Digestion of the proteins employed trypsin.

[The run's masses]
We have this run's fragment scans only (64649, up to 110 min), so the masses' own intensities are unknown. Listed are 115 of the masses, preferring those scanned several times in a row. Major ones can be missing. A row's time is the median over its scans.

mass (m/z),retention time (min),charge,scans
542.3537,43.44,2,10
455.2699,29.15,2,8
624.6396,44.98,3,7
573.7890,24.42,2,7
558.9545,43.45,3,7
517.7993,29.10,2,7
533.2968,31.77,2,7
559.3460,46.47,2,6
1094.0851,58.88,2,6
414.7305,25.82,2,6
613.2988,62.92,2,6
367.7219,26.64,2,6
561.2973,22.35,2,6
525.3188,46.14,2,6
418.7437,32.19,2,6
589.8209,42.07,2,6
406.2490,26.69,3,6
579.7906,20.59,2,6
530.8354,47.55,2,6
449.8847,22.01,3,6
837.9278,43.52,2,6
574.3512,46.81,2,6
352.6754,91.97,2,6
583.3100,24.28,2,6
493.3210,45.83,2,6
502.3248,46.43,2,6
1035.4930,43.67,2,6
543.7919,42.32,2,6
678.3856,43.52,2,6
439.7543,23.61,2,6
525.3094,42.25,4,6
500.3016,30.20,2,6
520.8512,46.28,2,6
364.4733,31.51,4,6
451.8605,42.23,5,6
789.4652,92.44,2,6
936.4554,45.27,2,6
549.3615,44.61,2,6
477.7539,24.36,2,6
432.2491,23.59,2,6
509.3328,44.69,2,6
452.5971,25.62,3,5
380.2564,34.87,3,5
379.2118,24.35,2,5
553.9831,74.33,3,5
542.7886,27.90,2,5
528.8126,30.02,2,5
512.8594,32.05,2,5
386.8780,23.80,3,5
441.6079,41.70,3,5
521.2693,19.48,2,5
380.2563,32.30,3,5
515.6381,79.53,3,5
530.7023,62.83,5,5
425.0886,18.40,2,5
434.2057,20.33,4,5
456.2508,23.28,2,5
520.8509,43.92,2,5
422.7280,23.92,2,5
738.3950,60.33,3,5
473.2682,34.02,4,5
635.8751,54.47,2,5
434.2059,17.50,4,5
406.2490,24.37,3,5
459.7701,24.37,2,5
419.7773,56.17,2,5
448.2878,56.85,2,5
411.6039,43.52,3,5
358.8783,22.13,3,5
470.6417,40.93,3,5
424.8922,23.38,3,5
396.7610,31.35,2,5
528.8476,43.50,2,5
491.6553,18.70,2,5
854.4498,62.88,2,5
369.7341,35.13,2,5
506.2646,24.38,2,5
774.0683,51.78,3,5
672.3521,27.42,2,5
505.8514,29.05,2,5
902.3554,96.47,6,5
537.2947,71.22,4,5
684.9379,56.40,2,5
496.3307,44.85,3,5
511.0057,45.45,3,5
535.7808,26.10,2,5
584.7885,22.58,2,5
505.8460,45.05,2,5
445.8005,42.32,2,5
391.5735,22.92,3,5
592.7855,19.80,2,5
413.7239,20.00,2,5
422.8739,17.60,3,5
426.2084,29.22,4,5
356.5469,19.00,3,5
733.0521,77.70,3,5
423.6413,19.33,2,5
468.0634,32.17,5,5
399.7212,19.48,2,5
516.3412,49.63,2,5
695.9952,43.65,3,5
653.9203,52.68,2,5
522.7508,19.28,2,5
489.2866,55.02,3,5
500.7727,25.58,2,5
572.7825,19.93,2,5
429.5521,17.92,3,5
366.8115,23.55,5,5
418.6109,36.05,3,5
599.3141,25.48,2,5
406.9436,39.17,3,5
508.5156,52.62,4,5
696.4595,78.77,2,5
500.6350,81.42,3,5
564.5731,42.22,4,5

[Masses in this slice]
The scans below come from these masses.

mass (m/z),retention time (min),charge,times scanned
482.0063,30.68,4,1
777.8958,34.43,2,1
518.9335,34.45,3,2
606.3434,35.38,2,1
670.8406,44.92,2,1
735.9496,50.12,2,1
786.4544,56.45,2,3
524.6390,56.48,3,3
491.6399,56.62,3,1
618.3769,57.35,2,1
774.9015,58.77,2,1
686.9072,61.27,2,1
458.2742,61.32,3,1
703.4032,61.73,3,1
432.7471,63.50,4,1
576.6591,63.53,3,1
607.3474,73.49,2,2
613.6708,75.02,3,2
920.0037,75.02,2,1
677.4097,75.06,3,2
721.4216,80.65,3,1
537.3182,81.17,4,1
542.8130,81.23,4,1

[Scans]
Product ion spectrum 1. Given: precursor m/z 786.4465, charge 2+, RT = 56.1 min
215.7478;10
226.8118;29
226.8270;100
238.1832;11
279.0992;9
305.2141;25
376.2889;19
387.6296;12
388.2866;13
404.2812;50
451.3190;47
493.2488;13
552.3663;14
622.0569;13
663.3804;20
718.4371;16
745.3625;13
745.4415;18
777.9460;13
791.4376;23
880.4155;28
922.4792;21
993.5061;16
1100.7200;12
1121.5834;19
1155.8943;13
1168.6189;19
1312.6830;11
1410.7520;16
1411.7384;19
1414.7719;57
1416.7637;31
Putative peptide: [+304.2071]-VMQQMAQK[+304.2071]
Match confidence: 99%
Interpreted peaks:
| m/z | ion |
|---|---|
| 305.2141 | intact tag |
| 376.2889 | a1 |
| 404.2812 | b1 |
| 451.3190 | y1 |
| 663.3804 | b3 |
| 791.4376 | b4 |
| 922.4792 | b5 |
| 993.5061 | b6 |
| 1121.5834 | b7 |
| 1168.6189 | y7 |

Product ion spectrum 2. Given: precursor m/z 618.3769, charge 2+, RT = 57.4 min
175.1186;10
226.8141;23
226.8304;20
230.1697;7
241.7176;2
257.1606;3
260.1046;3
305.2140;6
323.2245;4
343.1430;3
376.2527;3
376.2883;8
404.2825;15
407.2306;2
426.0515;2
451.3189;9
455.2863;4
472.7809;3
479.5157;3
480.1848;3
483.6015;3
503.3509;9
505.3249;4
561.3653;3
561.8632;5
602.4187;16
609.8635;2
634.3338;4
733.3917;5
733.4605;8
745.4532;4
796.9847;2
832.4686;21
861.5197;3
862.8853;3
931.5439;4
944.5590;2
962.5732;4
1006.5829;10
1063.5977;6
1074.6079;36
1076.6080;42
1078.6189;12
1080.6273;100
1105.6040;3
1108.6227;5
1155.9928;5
Putative peptide: [+304.2071]-VVVMQTVR
Match confidence: 99%
Interpreted peaks:
| m/z | ion |
|---|---|
| 175.1186 | y1 |
| 257.1606 | y2-17 |
| 305.2140 | intact tag |
| 376.2883 | a1 |
| 404.2825 | b1 |
| 503.3509 | b2 |
| 602.4187 | b3 |
| 609.8635 | precursor-17^2 |
| 634.3338 | y5 |
| 733.4605 | b4 |
| 832.4686 | y7 |
| 861.5197 | b5 |
| 944.5590 | b6-18 |
| 962.5732 | b6 |

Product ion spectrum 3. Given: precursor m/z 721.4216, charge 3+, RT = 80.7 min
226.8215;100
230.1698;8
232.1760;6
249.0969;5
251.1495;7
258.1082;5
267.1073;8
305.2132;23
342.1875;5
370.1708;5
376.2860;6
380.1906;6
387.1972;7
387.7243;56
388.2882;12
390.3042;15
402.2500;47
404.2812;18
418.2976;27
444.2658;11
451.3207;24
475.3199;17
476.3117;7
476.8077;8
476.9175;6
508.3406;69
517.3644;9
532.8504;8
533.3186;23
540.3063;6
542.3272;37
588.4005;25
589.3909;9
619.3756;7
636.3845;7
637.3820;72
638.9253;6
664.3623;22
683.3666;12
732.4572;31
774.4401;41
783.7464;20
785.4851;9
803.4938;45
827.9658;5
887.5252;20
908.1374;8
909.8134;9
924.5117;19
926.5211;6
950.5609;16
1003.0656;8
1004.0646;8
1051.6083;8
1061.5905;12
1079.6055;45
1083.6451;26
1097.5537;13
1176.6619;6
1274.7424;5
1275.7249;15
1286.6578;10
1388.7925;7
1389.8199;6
Putative peptide: no peptide assigned

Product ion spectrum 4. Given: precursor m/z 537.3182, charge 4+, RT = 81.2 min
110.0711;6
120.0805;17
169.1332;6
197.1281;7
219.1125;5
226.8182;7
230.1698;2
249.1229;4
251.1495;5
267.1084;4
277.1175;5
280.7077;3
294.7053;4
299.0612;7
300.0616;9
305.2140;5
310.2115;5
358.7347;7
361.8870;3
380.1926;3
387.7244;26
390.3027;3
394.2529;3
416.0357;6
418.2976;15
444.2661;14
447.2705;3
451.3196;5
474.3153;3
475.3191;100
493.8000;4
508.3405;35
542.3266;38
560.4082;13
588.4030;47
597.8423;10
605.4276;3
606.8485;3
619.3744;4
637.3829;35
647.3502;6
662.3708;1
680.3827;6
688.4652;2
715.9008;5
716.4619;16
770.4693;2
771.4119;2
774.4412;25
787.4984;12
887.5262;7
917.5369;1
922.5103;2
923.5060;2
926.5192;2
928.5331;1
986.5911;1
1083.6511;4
Putative peptide: [+304.2071]-LGIQAFEPVLHEGK[+304.2071]
Match confidence: 99%
Interpreted peaks:
| m/z | ion |
|---|---|
| 110.0711 | immonium H |
| 120.0805 | immonium F |
| 169.1332 | int PV-28 |
| 197.1281 | int PV |
| 219.1125 | int AF |
| 249.1229 | int FE-28 |
| 251.1495 | int LH |
| 267.1084 | int HE |
| 277.1175 | int FE |
| 305.2140 | intact tag |
| 310.2115 | int PVL |
| 361.8870 | y7^3 |
| 380.1926 | int LHE |
| 387.7244 | y4^2 |
| 390.3027 | a1 |
| 418.2976 | b1 |
| 444.2661 | y5^2 |
| 447.2705 | int PVLH |
| 451.3196 | y1 |
| 475.3191 | b2 |
| 493.8000 | y6^2 |
| 508.3405 | y2 |
| 542.3266 | y7^2 |
| 560.4082 | a3 |
| 588.4030 | b3 |
| 597.8423 | y8-18^2 |
| 606.8485 | y8^2 |
| 619.3744 | y3-18 |
| 637.3829 | y3 |
| 680.3827 | y9^2 |
| 688.4652 | a4 |
| 715.9008 | y10^2 |
| 716.4619 | b4 |
| 770.4693 | b5-17 |
| 771.4119 | y11-17^2 |
| 774.4412 | y4 |
| 787.4984 | b5 |
| 887.5262 | y5 |
| 917.5369 | b6-17 |
| 986.5911 | y6 |
| 1083.6511 | y7 |

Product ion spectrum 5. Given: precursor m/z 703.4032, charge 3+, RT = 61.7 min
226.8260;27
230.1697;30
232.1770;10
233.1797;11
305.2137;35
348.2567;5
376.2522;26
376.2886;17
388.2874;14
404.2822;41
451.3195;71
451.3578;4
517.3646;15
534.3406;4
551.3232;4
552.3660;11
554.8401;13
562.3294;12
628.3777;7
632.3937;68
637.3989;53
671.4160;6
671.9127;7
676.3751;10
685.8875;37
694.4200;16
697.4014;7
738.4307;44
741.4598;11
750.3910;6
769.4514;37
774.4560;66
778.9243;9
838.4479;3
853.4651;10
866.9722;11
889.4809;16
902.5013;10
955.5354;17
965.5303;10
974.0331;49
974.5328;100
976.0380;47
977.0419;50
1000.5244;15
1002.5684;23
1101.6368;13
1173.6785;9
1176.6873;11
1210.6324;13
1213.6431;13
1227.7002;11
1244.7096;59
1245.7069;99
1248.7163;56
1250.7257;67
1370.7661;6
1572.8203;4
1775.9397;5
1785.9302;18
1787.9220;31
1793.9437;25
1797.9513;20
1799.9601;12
Putative peptide: [+304.2071]-AWNK[+304.2071]FDGETK[+304.2071]
Match confidence: 99%
Interpreted peaks:
| m/z | ion |
|---|---|
| 305.2137 | intact tag |
| 348.2567 | a1 |
| 376.2522 | b1 |
| 451.3195 | y1 |
| 534.3406 | a2 |
| 552.3660 | y2 |
| 554.8401 | b4^2 |
| 562.3294 | b2 |
| 628.3777 | b5^2 |
| 676.3751 | b3 |
| 685.8875 | b6^2 |
| 697.4014 | precursor-18^3 |
| 738.4307 | y4 |
| 778.9243 | b8^2 |
| 853.4651 | y5 |
| 866.9722 | y9^2 |
| 1000.5244 | y6 |
| 1370.7661 | b6 |

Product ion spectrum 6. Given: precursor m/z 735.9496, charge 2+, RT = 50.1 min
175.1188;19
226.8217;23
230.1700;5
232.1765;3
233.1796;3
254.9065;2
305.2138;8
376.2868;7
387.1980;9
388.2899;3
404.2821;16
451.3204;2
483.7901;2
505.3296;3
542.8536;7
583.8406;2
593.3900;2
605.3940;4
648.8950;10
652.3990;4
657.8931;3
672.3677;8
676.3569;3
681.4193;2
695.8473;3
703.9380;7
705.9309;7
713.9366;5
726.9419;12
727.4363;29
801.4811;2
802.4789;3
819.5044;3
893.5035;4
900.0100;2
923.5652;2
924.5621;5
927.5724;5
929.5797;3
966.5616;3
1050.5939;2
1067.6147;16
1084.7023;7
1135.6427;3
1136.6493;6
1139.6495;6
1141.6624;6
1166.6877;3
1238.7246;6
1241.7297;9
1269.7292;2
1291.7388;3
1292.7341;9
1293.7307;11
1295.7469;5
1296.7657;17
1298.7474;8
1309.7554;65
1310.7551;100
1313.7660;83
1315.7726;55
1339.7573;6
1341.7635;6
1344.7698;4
Putative peptide: [+304.2071]-VTFK[+304.2071]PDR
Match confidence: 99%
Interpreted peaks:
| m/z | ion |
|---|---|
| 175.1188 | y1 |
| 305.2138 | intact tag |
| 376.2868 | a1 |
| 387.1980 | y3 |
| 404.2821 | b1 |
| 483.7901 | y5^2 |
| 505.3296 | b2 |
| 542.8536 | b4^2 |
| 648.8950 | b6^2 |
| 652.3990 | b3 |
| 726.9419 | precursor-18^2 |
| 727.4363 | precursor-17^2 |
| 802.4789 | y4-17 |
| 819.5044 | y4 |
| 966.5616 | y5 |
| 1050.5939 | y6-17 |
| 1067.6147 | y6 |
| 1084.7023 | b4 |

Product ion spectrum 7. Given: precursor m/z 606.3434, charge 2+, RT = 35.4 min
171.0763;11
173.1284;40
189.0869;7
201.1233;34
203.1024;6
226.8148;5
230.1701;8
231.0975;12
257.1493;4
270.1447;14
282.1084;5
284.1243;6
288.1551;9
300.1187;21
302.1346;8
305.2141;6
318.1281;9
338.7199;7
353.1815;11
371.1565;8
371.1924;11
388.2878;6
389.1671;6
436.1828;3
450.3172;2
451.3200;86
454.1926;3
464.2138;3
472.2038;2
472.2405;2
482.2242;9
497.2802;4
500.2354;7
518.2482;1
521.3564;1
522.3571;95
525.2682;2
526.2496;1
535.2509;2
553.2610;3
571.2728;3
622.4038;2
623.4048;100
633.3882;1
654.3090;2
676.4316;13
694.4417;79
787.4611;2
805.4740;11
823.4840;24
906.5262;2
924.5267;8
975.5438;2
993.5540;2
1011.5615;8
Putative peptide: SLSTEATAK[+304.2071]
Match confidence: 99%
Interpreted peaks:
| m/z | ion |
|---|---|
| 171.0763 | int ST-18 |
| 173.1284 | a2 |
| 189.0869 | int ST |
| 201.1233 | b2 |
| 203.1024 | int TE-28 |
| 231.0975 | int TE |
| 270.1447 | b3-18 |
| 284.1243 | int TEA-18 |
| 288.1551 | b3 |
| 300.1187 | int STE-18 |
| 302.1346 | int TEA |
| 305.2141 | intact tag |
| 318.1281 | int STE |
| 338.7199 | y4-18^2 |
| 371.1924 | b4-18 |
| 389.1671 | int STEA |
| 451.3200 | y1 |
| 497.2802 | y7-18^2 |
| 500.2354 | b5-18 |
| 518.2482 | b5 |
| 522.3571 | y2 |
| 571.2728 | b6-18 |
| 623.4048 | y3 |
| 676.4316 | y4-18 |
| 694.4417 | y4 |
| 805.4740 | y5-18 |
| 823.4840 | y5 |
| 906.5262 | y6-18 |
| 924.5267 | y6 |
| 993.5540 | y7-18 |
| 1011.5615 | y7 |

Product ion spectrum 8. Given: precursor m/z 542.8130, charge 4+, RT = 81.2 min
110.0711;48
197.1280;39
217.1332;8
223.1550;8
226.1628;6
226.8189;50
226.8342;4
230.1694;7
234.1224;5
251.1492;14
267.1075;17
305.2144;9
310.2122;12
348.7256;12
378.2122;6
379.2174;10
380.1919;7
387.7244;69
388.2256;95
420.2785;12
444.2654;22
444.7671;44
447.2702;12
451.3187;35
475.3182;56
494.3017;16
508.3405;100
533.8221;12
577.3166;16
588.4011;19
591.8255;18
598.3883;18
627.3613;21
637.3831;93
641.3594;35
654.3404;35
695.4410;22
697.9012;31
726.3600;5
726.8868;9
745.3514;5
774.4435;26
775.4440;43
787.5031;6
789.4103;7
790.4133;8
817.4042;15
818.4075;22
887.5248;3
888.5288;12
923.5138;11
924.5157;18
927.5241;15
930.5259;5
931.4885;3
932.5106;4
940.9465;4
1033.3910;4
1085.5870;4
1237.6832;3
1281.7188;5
Against scan 4, this peptide measures about 21.98 Da heavier. The peaks in common include scan 4's b5, y1, y2, y3, y4, y4^2, y5 and y5^2. Moved by the same mass, divided by the ion's charge: that scan's y10^2 to 726.8868.
Putative peptide: [+304.2071]-LGIQAFEPVLHEGK[+304.2071] with a sodium ion in place of a proton (+21.982 Da) (unlocalised)
Match confidence: 90%
Interpreted peaks:
| m/z | ion |
|---|---|
| 110.0711 | immonium H |
| 197.1280 | int PV |
| 223.1550 | int LH-28 |
| 226.1628 | y1^2 |
| 251.1492 | int LH |
| 267.1075 | int HE |
| 305.2144 | intact tag |
| 310.2122 | int PVL |
| 380.1919 | int LHE |
| 387.7244 | y4^2 |
| 444.2654 | y5^2 |
| 447.2702 | int PVLH |
| 451.3187 | y1 |
| 475.3182 | b2 |
| 508.3405 | y2 |
| 588.4011 | b3 |
| 637.3831 | y3 |
| 726.8868 | y10^2 |
| 774.4435 | y4 |
| 787.5031 | b5 |
| 887.5248 | y5 |
| 1085.5870 | b7 |
| 1281.7188 | b9 |

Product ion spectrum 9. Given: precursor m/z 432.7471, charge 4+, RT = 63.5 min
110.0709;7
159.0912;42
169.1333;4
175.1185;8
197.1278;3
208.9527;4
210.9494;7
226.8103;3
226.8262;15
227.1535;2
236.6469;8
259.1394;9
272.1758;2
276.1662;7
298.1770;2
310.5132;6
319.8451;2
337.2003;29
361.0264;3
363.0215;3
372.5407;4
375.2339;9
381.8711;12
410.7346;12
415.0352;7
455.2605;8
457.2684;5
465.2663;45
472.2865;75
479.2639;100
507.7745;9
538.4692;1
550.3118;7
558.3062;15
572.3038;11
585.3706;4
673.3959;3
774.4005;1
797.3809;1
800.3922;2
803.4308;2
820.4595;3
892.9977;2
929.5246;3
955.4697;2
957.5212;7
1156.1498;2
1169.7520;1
Putative peptide: [+304.2071]-RPDFHWIPVTR
Match confidence: 99%
Interpreted peaks:
| m/z | ion |
|---|---|
| 110.0709 | immonium H |
| 159.0912 | immonium W |
| 169.1333 | int PV-28 |
| 175.1185 | y1 |
| 197.1278 | int PV |
| 236.6469 | y4^2 |
| 259.1394 | y2-17 |
| 276.1662 | y2 |
| 298.1770 | int PVT |
| 319.8451 | b5^3 |
| 337.2003 | b3^2 |
| 375.2339 | y3 |
| 381.8711 | b6^3 |
| 410.7346 | b4^2 |
| 455.2605 | y4-17 |
| 472.2865 | y4 |
| 479.2639 | b5^2 |
| 572.3038 | b6^2 |
| 585.3706 | y5 |
| 673.3959 | b3 |
| 803.4308 | b4-17 |
| 820.4595 | b4 |
| 929.5246 | a5 |
| 957.5212 | b5 |

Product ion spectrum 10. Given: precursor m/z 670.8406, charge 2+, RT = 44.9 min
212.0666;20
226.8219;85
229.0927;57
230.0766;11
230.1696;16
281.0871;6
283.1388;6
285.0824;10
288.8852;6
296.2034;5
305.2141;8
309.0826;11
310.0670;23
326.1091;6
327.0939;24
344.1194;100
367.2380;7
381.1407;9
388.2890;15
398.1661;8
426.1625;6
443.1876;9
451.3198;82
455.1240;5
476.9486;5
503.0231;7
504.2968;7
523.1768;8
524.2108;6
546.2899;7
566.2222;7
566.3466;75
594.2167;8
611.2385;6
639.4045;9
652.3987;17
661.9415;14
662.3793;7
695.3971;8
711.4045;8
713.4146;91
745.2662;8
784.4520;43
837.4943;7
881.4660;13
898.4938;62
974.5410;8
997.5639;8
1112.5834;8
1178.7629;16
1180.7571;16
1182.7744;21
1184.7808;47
Putative peptide: NNDVNAFDK[+304.2071]
Match confidence: 99%
Interpreted peaks:
| m/z | ion |
|---|---|
| 212.0666 | b2-17 |
| 229.0927 | b2 |
| 230.0766 | int ND |
| 305.2141 | intact tag |
| 326.1091 | b3-18 |
| 327.0939 | b3-17 |
| 344.1194 | b3 |
| 426.1625 | b4-17 |
| 443.1876 | b4 |
| 451.3198 | y1 |
| 566.3466 | y2 |
| 611.2385 | b6-17 |
| 695.3971 | y3-18 |
| 713.4146 | y3 |
| 784.4520 | y4 |
| 881.4660 | y5-17 |
| 898.4938 | y5 |
| 997.5639 | y6 |
| 1112.5834 | y7 |

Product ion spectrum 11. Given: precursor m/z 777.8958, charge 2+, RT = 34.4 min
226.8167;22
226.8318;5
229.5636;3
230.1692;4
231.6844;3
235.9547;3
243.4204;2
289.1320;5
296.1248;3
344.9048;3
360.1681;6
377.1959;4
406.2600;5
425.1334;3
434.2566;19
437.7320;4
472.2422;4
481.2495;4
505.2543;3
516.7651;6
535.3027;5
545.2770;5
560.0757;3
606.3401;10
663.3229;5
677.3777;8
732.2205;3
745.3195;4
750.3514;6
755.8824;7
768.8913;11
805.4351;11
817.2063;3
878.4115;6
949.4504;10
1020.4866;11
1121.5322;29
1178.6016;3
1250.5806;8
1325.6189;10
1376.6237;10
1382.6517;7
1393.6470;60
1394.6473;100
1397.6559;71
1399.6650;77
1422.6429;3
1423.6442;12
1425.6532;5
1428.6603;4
Putative peptide: [+304.2071]-ETAAQSSAGAAMR
Match confidence: 99%
Interpreted peaks:
| m/z | ion |
|---|---|
| 289.1320 | y2-17 |
| 360.1681 | y3-17 |
| 377.1959 | y3 |
| 406.2600 | a1 |
| 434.2566 | b1 |
| 505.2543 | y5 |
| 535.3027 | b2 |
| 606.3401 | b3 |
| 663.3229 | y7 |
| 677.3777 | b4 |
| 750.3514 | y8 |
| 768.8913 | precursor-18^2 |
| 805.4351 | b5 |
| 878.4115 | y9 |
| 949.4504 | y10 |
| 1020.4866 | y11 |
| 1121.5322 | y12 |
| 1178.6016 | b10 |

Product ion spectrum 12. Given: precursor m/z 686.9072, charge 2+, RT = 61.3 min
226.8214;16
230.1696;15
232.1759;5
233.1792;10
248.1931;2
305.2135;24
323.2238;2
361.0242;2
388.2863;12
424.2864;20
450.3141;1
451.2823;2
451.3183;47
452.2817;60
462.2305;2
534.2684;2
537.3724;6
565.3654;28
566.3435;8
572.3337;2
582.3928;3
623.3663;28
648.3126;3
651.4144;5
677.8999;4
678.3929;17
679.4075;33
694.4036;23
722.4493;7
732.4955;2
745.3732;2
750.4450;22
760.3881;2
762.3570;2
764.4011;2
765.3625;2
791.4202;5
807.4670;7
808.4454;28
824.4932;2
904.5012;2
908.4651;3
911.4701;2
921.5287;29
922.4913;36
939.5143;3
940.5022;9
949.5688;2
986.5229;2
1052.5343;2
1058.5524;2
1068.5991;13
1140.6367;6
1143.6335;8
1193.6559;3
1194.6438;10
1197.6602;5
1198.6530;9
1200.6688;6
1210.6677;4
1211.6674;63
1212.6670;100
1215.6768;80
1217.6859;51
Putative peptide: [+304.2071]-FLNAGDK[+304.2071]
Match confidence: 99%
Interpreted peaks:
| m/z | ion |
|---|---|
| 305.2135 | intact tag |
| 424.2864 | a1 |
| 451.3183 | y1 |
| 452.2817 | b1 |
| 537.3724 | a2 |
| 565.3654 | b2 |
| 566.3435 | y2 |
| 623.3663 | y3 |
| 651.4144 | a3 |
| 677.8999 | precursor-18^2 |
| 678.3929 | precursor-17^2 |
| 679.4075 | b3 |
| 694.4036 | y4 |
| 722.4493 | a4 |
| 750.4450 | b4 |
| 791.4202 | y5-17 |
| 807.4670 | b5 |
| 808.4454 | y5 |
| 921.5287 | y6 |
| 922.4913 | b6 |

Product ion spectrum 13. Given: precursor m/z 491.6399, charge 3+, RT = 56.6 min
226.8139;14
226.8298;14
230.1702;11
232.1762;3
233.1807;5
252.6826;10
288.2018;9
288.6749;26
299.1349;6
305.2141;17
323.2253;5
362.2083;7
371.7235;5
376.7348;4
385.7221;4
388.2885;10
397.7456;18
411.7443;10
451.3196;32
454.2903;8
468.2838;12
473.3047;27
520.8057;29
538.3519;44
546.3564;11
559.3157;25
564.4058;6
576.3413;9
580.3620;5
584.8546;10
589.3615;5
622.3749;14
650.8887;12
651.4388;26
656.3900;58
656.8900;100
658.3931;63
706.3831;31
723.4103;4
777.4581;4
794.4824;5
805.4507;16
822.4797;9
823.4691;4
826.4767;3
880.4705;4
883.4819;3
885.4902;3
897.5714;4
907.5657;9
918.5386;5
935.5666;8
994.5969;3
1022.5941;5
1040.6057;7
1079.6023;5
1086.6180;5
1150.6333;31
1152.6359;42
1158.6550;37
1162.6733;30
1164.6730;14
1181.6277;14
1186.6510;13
Putative peptide: [+304.2071]-RDFVLSK[+304.2071]
Match confidence: 99%
Interpreted peaks:
| m/z | ion |
|---|---|
| 288.6749 | b2^2 |
| 305.2141 | intact tag |
| 362.2083 | b3^2 |
| 411.7443 | b4^2 |
| 451.3196 | y1 |
| 468.2838 | b5^2 |
| 538.3519 | y2 |
| 559.3157 | b2-17 |
| 576.3413 | b2 |
| 651.4388 | y3 |
| 706.3831 | b3-17 |
| 723.4103 | b3 |
| 794.4824 | a4 |
| 805.4507 | b4-17 |
| 822.4797 | b4 |
| 897.5714 | y5 |
| 907.5657 | a5 |
| 918.5386 | b5-17 |
| 935.5666 | b5 |
| 994.5969 | y6-18 |
| 1022.5941 | b6 |

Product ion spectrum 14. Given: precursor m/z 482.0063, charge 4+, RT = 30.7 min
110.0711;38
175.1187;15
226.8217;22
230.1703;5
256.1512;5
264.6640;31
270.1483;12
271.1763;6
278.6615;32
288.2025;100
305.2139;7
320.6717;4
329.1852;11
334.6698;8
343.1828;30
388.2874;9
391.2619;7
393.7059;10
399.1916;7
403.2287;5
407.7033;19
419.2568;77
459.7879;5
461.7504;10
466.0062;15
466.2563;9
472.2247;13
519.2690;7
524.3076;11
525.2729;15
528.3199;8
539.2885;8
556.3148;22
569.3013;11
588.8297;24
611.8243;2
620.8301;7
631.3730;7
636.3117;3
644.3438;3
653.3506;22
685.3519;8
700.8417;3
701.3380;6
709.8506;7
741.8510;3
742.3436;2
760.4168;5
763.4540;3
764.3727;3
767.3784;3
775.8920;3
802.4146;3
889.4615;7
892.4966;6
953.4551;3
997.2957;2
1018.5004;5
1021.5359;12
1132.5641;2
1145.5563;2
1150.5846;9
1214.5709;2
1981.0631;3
Putative peptide: [+304.2071]-NHEEEM[+15.9949]K[+304.2071]DLR
Match confidence: 99%
Interpreted peaks:
| m/z | ion |
|---|---|
| 110.0711 | immonium H |
| 175.1187 | y1 |
| 270.1483 | b2-17^2 |
| 271.1763 | y2-17 |
| 278.6615 | b2^2 |
| 288.2025 | y2 |
| 305.2139 | intact tag |
| 334.6698 | b3-17^2 |
| 343.1828 | b3^2 |
| 391.2619 | a1 |
| 399.1916 | b4-17^2 |
| 403.2287 | y3 |
| 407.7033 | b4^2 |
| 419.2568 | b1 |
| 466.0062 | precursor-64^4 |
| 466.2563 | precursor-64^4 iso1 |
| 472.2247 | b5^2 |
| 528.3199 | a2 |
| 539.2885 | b2-17 |
| 556.3148 | b2 |
| 588.8297 | y7-64^2 |
| 611.8243 | y7-18^2 |
| 620.8301 | y7^2 |
| 685.3519 | b3 |

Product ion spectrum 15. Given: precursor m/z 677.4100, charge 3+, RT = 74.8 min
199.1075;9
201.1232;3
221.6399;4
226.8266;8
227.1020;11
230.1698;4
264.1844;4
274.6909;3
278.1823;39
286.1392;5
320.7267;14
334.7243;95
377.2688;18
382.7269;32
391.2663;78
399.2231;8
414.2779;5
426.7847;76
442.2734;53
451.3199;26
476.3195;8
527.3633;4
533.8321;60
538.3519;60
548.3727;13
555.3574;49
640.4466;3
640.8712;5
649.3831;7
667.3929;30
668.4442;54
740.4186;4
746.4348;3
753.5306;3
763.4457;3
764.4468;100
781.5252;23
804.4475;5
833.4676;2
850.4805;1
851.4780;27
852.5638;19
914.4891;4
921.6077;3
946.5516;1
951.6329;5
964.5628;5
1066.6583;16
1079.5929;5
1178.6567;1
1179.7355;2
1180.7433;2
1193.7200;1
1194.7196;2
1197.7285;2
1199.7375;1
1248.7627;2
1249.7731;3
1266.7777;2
Putative peptide: [+304.2071]-HILIAVDLSPESK[+304.2071]
Match confidence: 99%
Interpreted peaks:
| m/z | ion |
|---|---|
| 199.1075 | int PE-28 |
| 201.1232 | int LS |
| 221.6399 | b1^2 |
| 227.1020 | int PE |
| 278.1823 | b2^2 |
| 286.1392 | int AVD |
| 334.7243 | b3^2 |
| 382.7269 | y4^2 |
| 391.2663 | b4^2 |
| 399.2231 | int IAVD |
| 414.2779 | a1 |
| 426.7847 | b5^2 |
| 442.2734 | b1 |
| 451.3199 | y1 |
| 476.3195 | b6^2 |
| 527.3633 | a2 |
| 533.8321 | b7^2 |
| 538.3519 | y2 |
| 555.3574 | b2 |
| 640.4466 | a3 |
| 649.3831 | y3-18 |
| 667.3929 | y3 |
| 668.4442 | b3 |
| 746.4348 | y4-18 |
| 753.5306 | a4 |
| 764.4468 | y4 |
| 781.5252 | b4 |
| 833.4676 | y5-18 |
| 851.4780 | y5 |
| 852.5638 | b5 |
| 946.5516 | y6-18 |
| 951.6329 | b6 |
| 964.5628 | y6 |
| 1066.6583 | b7 |
| 1079.5929 | y7 |
| 1178.6567 | y8 |
| 1179.7355 | b8 |
| 1180.7433 | b8 iso1 |
| 1248.7627 | b9-18 |
| 1249.7731 | b9-18 iso1 |
| 1266.7777 | b9 |

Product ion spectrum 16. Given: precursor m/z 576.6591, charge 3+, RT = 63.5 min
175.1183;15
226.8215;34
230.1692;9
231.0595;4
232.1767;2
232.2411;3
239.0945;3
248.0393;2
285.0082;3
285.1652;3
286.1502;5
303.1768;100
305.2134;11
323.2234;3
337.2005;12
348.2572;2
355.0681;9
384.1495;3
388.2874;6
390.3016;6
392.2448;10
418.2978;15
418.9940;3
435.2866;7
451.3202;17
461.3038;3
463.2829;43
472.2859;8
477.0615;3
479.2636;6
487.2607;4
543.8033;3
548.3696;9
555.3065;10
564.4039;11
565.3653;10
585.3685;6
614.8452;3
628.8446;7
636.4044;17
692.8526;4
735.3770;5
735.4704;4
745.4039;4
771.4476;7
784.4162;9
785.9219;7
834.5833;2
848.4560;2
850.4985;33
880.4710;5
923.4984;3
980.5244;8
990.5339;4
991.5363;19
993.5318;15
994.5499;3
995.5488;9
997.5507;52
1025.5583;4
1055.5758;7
Same neutral mass as scan 9, in a different charge state and at about the same time. The peaks in common include scan 9's b3^2, b5^2, y1, y4 and y5.
Putative peptide: [+304.2071]-RPDFHWIPVTR
Match confidence: 90%
Interpreted peaks:
| m/z | ion |
|---|---|
| 175.1183 | y1 |
| 305.2134 | intact tag |
| 337.2005 | b3^2 |
| 472.2859 | y4 |
| 479.2636 | b5^2 |
| 585.3685 | y5 |
| 628.8446 | b7^2 |
| 771.4476 | y6 |
| 1055.5758 | y8 |
Probably mixed in: [+304.2071]-LFAVDQR (2+, m/z 576.84): y2 303.1768, b2 565.3653, b3 636.4044, y6 735.3770, b4 735.4704, b5 850.4985

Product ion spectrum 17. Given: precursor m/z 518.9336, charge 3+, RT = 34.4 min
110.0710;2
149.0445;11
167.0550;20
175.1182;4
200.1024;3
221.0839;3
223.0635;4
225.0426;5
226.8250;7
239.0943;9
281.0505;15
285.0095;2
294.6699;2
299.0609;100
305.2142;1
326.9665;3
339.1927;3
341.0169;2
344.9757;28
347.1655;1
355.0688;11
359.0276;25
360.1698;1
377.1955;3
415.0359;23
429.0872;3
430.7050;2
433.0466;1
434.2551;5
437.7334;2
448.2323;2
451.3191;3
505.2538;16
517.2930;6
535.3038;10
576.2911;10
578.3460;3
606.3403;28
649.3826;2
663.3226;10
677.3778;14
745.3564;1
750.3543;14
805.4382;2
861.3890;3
Same neutral mass as scan 11, in a different charge state and at about the same time. The peaks in common include that scan's b2, b3, b4, b5, y3, y5, y7 and y8.
Putative peptide: [+304.2071]-ETAAQSSAGAAMR
Match confidence: 99%
Interpreted peaks:
| m/z | ion |
|---|---|
| 175.1182 | y1 |
| 200.1024 | int AGA |
| 305.2142 | intact tag |
| 360.1698 | y3-17 |
| 377.1955 | y3 |
| 430.7050 | y9-18^2 |
| 434.2551 | b1 |
| 448.2323 | y4 |
| 505.2538 | y5 |
| 517.2930 | b2-18 |
| 535.3038 | b2 |
| 576.2911 | y6 |
| 578.3460 | a3 |
| 606.3403 | b3 |
| 649.3826 | a4 |
| 663.3226 | y7 |
| 677.3778 | b4 |
| 750.3543 | y8 |
| 805.4382 | b5 |
| 861.3890 | y9-17 |

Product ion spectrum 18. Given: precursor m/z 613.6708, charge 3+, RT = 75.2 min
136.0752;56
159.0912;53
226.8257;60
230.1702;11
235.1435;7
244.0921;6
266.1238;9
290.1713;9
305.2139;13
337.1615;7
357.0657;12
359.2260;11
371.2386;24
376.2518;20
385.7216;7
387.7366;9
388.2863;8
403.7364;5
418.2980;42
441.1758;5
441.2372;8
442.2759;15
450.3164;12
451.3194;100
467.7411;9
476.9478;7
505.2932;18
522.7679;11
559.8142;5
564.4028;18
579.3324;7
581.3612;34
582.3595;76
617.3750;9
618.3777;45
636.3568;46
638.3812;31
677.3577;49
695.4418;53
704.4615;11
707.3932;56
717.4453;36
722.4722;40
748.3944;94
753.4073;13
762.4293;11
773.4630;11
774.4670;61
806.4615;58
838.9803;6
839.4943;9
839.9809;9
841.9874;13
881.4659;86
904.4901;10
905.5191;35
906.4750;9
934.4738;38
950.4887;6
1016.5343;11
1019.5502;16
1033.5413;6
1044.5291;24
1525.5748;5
Putative peptide: [+304.2071]-AWDAWVVAGHAPVR
Match confidence: 99%
Interpreted peaks:
| m/z | ion |
|---|---|
| 159.0912 | immonium W |
| 266.1238 | int AGH |
| 290.1713 | y5^2 |
| 305.2139 | intact tag |
| 337.1615 | int AGHA |
| 371.2386 | y3 |
| 376.2518 | b1 |
| 403.7364 | y8^2 |
| 442.2759 | y4 |
| 579.3324 | y5 |
| 636.3568 | y6 |
| 677.3577 | b3 |
| 707.3932 | y7 |
| 748.3944 | b4 |
| 806.4615 | y8 |
| 906.4750 | a5 |
| 934.4738 | b5 |
| 1033.5413 | b6 |

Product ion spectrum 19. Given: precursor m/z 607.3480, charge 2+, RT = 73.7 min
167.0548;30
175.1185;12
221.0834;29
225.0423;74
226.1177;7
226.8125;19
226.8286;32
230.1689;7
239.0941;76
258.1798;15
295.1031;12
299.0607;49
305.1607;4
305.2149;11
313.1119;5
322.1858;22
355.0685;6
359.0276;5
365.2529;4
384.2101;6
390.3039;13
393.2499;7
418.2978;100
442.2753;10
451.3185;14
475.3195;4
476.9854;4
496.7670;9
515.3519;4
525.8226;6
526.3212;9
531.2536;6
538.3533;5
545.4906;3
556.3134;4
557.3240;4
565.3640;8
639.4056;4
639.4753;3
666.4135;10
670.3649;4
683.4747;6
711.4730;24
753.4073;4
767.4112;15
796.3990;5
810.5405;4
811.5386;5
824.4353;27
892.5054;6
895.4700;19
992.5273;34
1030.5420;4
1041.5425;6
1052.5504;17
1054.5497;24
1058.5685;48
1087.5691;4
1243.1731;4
Putative peptide: [+304.2071]-IFTPEFR
Match confidence: 95%
Interpreted peaks:
| m/z | ion |
|---|---|
| 175.1185 | y1 |
| 305.1607 | y2-17 |
| 305.2149 | intact tag |
| 322.1858 | y2 |
| 390.3039 | a1 |
| 418.2978 | b1 |
| 531.2536 | y4-17 |
| 565.3640 | b2 |
| 666.4135 | b3 |
| 796.3990 | y6 |
| 892.5054 | b5 |

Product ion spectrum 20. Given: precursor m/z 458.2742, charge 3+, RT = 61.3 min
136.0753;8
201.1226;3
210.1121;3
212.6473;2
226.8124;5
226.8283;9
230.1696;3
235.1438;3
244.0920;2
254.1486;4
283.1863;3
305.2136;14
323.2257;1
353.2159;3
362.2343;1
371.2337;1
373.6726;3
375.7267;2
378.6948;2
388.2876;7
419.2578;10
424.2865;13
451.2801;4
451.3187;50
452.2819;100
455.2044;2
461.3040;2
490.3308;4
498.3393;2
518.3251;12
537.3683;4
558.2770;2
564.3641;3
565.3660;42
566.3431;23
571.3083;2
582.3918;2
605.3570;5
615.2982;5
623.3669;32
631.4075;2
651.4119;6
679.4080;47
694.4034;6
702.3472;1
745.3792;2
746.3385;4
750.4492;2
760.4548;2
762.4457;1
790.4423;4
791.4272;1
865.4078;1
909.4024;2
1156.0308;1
Same neutral mass as scan 12, at another charge and at about the same time. Recurring here: scan 12's b1, b2, b3, b4, y1, y2, y3 and y4.
Putative peptide: [+304.2071]-FLNAGDK[+304.2071]
Match confidence: 99%
Interpreted peaks:
| m/z | ion |
|---|---|
| 244.0920 | int AGD |
| 305.2136 | intact tag |
| 424.2865 | a1 |
| 451.3187 | y1 |
| 452.2819 | b1 |
| 537.3683 | a2 |
| 565.3660 | b2 |
| 566.3431 | y2 |
| 605.3570 | y3-18 |
| 623.3669 | y3 |
| 651.4119 | a3 |
| 679.4080 | b3 |
| 694.4034 | y4 |
| 750.4492 | b4 |
| 790.4423 | b5-17 |
| 791.4272 | y5-17 |

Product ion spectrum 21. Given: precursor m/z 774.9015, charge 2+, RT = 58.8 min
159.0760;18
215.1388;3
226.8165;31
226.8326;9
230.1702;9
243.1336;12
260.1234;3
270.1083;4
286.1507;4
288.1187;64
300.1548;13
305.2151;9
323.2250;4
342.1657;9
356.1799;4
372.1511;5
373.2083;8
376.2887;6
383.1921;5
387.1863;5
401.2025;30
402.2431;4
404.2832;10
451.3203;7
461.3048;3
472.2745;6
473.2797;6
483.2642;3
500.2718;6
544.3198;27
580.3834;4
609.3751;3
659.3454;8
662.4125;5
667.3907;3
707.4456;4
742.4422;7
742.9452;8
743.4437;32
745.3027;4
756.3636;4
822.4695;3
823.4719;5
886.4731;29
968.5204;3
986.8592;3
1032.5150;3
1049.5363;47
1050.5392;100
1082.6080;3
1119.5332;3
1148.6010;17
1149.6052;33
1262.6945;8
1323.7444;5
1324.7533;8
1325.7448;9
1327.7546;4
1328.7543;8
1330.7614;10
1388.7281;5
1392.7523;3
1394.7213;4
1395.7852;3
Putative peptide: TGELVYLNDAAVQR
Match confidence: 99%
Interpreted peaks:
| m/z | ion |
|---|---|
| 159.0760 | b2 |
| 260.1234 | a3 |
| 270.1083 | b3-18 |
| 286.1507 | y2-17 |
| 288.1187 | b3 |
| 300.1548 | int GEL |
| 372.1511 | int NDAA |
| 373.2083 | a4 |
| 383.1921 | b4-18 |
| 401.2025 | b4 |
| 402.2431 | y3 |
| 472.2745 | a5 |
| 473.2797 | y4 |
| 500.2718 | b5 |
| 544.3198 | y5 |
| 659.3454 | y6 |
| 756.3636 | y7-17 |
| 886.4731 | y8 |
| 1032.5150 | y9-17 |
| 1049.5363 | y9 |
| 1148.6010 | y10 |

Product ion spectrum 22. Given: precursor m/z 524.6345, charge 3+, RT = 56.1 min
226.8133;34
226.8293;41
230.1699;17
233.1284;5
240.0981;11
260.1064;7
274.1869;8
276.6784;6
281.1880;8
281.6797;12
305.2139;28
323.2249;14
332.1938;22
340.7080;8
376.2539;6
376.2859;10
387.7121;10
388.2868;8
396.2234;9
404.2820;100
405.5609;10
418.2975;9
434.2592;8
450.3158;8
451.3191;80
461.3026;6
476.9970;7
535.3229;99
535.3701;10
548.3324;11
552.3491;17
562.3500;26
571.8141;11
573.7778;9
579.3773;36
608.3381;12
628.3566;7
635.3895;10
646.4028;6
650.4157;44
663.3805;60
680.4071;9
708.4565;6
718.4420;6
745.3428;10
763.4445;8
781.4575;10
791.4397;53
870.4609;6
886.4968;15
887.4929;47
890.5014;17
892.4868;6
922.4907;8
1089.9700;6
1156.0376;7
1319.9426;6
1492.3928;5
The same neutral mass as scan 1, in a different charge state and at about the same time. Shared peaks include that scan's b1, b3, b4 and y1.
Putative peptide: [+304.2071]-VMQQMAQK[+304.2071]
Match confidence: 99%
Interpreted peaks:
| m/z | ion |
|---|---|
| 260.1064 | int MQ |
| 281.6797 | y2-17^2 |
| 305.2139 | intact tag |
| 376.2859 | a1 |
| 404.2820 | b1 |
| 451.3191 | y1 |
| 535.3229 | b2 |
| 562.3500 | y2-17 |
| 579.3773 | y2 |
| 635.3895 | a3 |
| 650.4157 | y3 |
| 663.3805 | b3 |
| 763.4445 | y4-18 |
| 781.4575 | y4 |
| 791.4397 | b4 |
| 892.4868 | y5-17 |

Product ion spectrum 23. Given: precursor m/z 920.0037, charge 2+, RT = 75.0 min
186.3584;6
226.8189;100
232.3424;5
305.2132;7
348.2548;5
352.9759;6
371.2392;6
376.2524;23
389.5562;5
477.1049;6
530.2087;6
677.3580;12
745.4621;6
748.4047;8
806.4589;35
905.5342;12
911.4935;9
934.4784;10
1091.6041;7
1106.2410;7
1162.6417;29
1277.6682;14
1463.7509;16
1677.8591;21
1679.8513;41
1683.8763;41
The same neutral mass as scan 18, in a different charge state and at about the same time. Recurring here: that scan's b1, b3, b4, b5, y3 and y8.
Putative peptide: [+304.2071]-AWDAWVVAGHAPVR
Match confidence: 99%
Interpreted peaks:
| m/z | ion |
|---|---|
| 305.2132 | intact tag |
| 348.2548 | a1 |
| 371.2392 | y3 |
| 376.2524 | b1 |
| 677.3580 | b3 |
| 748.4047 | b4 |
| 806.4589 | y8 |
| 905.5342 | y9 |
| 911.4935 | precursor-17^2 |
| 934.4784 | b5 |
| 1091.6041 | y10 |
| 1162.6417 | y11 |
| 1277.6682 | y12 |
| 1463.7509 | y13 |

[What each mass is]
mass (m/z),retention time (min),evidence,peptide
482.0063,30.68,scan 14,[+304.2071]-NHEEEM[+15.9949]K[+304.2071]DLR
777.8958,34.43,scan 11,[+304.2071]-ETAAQSSAGAAMR
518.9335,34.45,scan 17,[+304.2071]-ETAAQSSAGAAMR
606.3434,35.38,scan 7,SLSTEATAK[+304.2071]
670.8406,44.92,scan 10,NNDVNAFDK[+304.2071]
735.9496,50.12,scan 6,[+304.2071]-VTFK[+304.2071]PDR
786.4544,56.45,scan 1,[+304.2071]-VMQQMAQK[+304.2071]
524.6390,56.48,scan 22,[+304.2071]-VMQQMAQK[+304.2071]
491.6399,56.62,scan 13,[+304.2071]-RDFVLSK[+304.2071]
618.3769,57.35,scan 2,[+304.2071]-VVVMQTVR
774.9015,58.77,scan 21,TGELVYLNDAAVQR
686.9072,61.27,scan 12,[+304.2071]-FLNAGDK[+304.2071]
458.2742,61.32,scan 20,[+304.2071]-FLNAGDK[+304.2071]
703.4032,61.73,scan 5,[+304.2071]-AWNK[+304.2071]FDGETK[+304.2071]
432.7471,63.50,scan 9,[+304.2071]-RPDFHWIPVTR
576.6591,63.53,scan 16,[+304.2071]-RPDFHWIPVTR
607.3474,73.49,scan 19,[+304.2071]-IFTPEFR
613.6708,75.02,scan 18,[+304.2071]-AWDAWVVAGHAPVR
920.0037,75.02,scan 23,[+304.2071]-AWDAWVVAGHAPVR
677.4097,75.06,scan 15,[+304.2071]-HILIAVDLSPESK[+304.2071]
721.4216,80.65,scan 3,unassigned
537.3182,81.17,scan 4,[+304.2071]-LGIQAFEPVLHEGK[+304.2071]
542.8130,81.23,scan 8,[+304.2071]-LGIQAFEPVLHEGK[+304.2071] with a sodium ion in place of a proton (+21.982 Da) (unlocalised)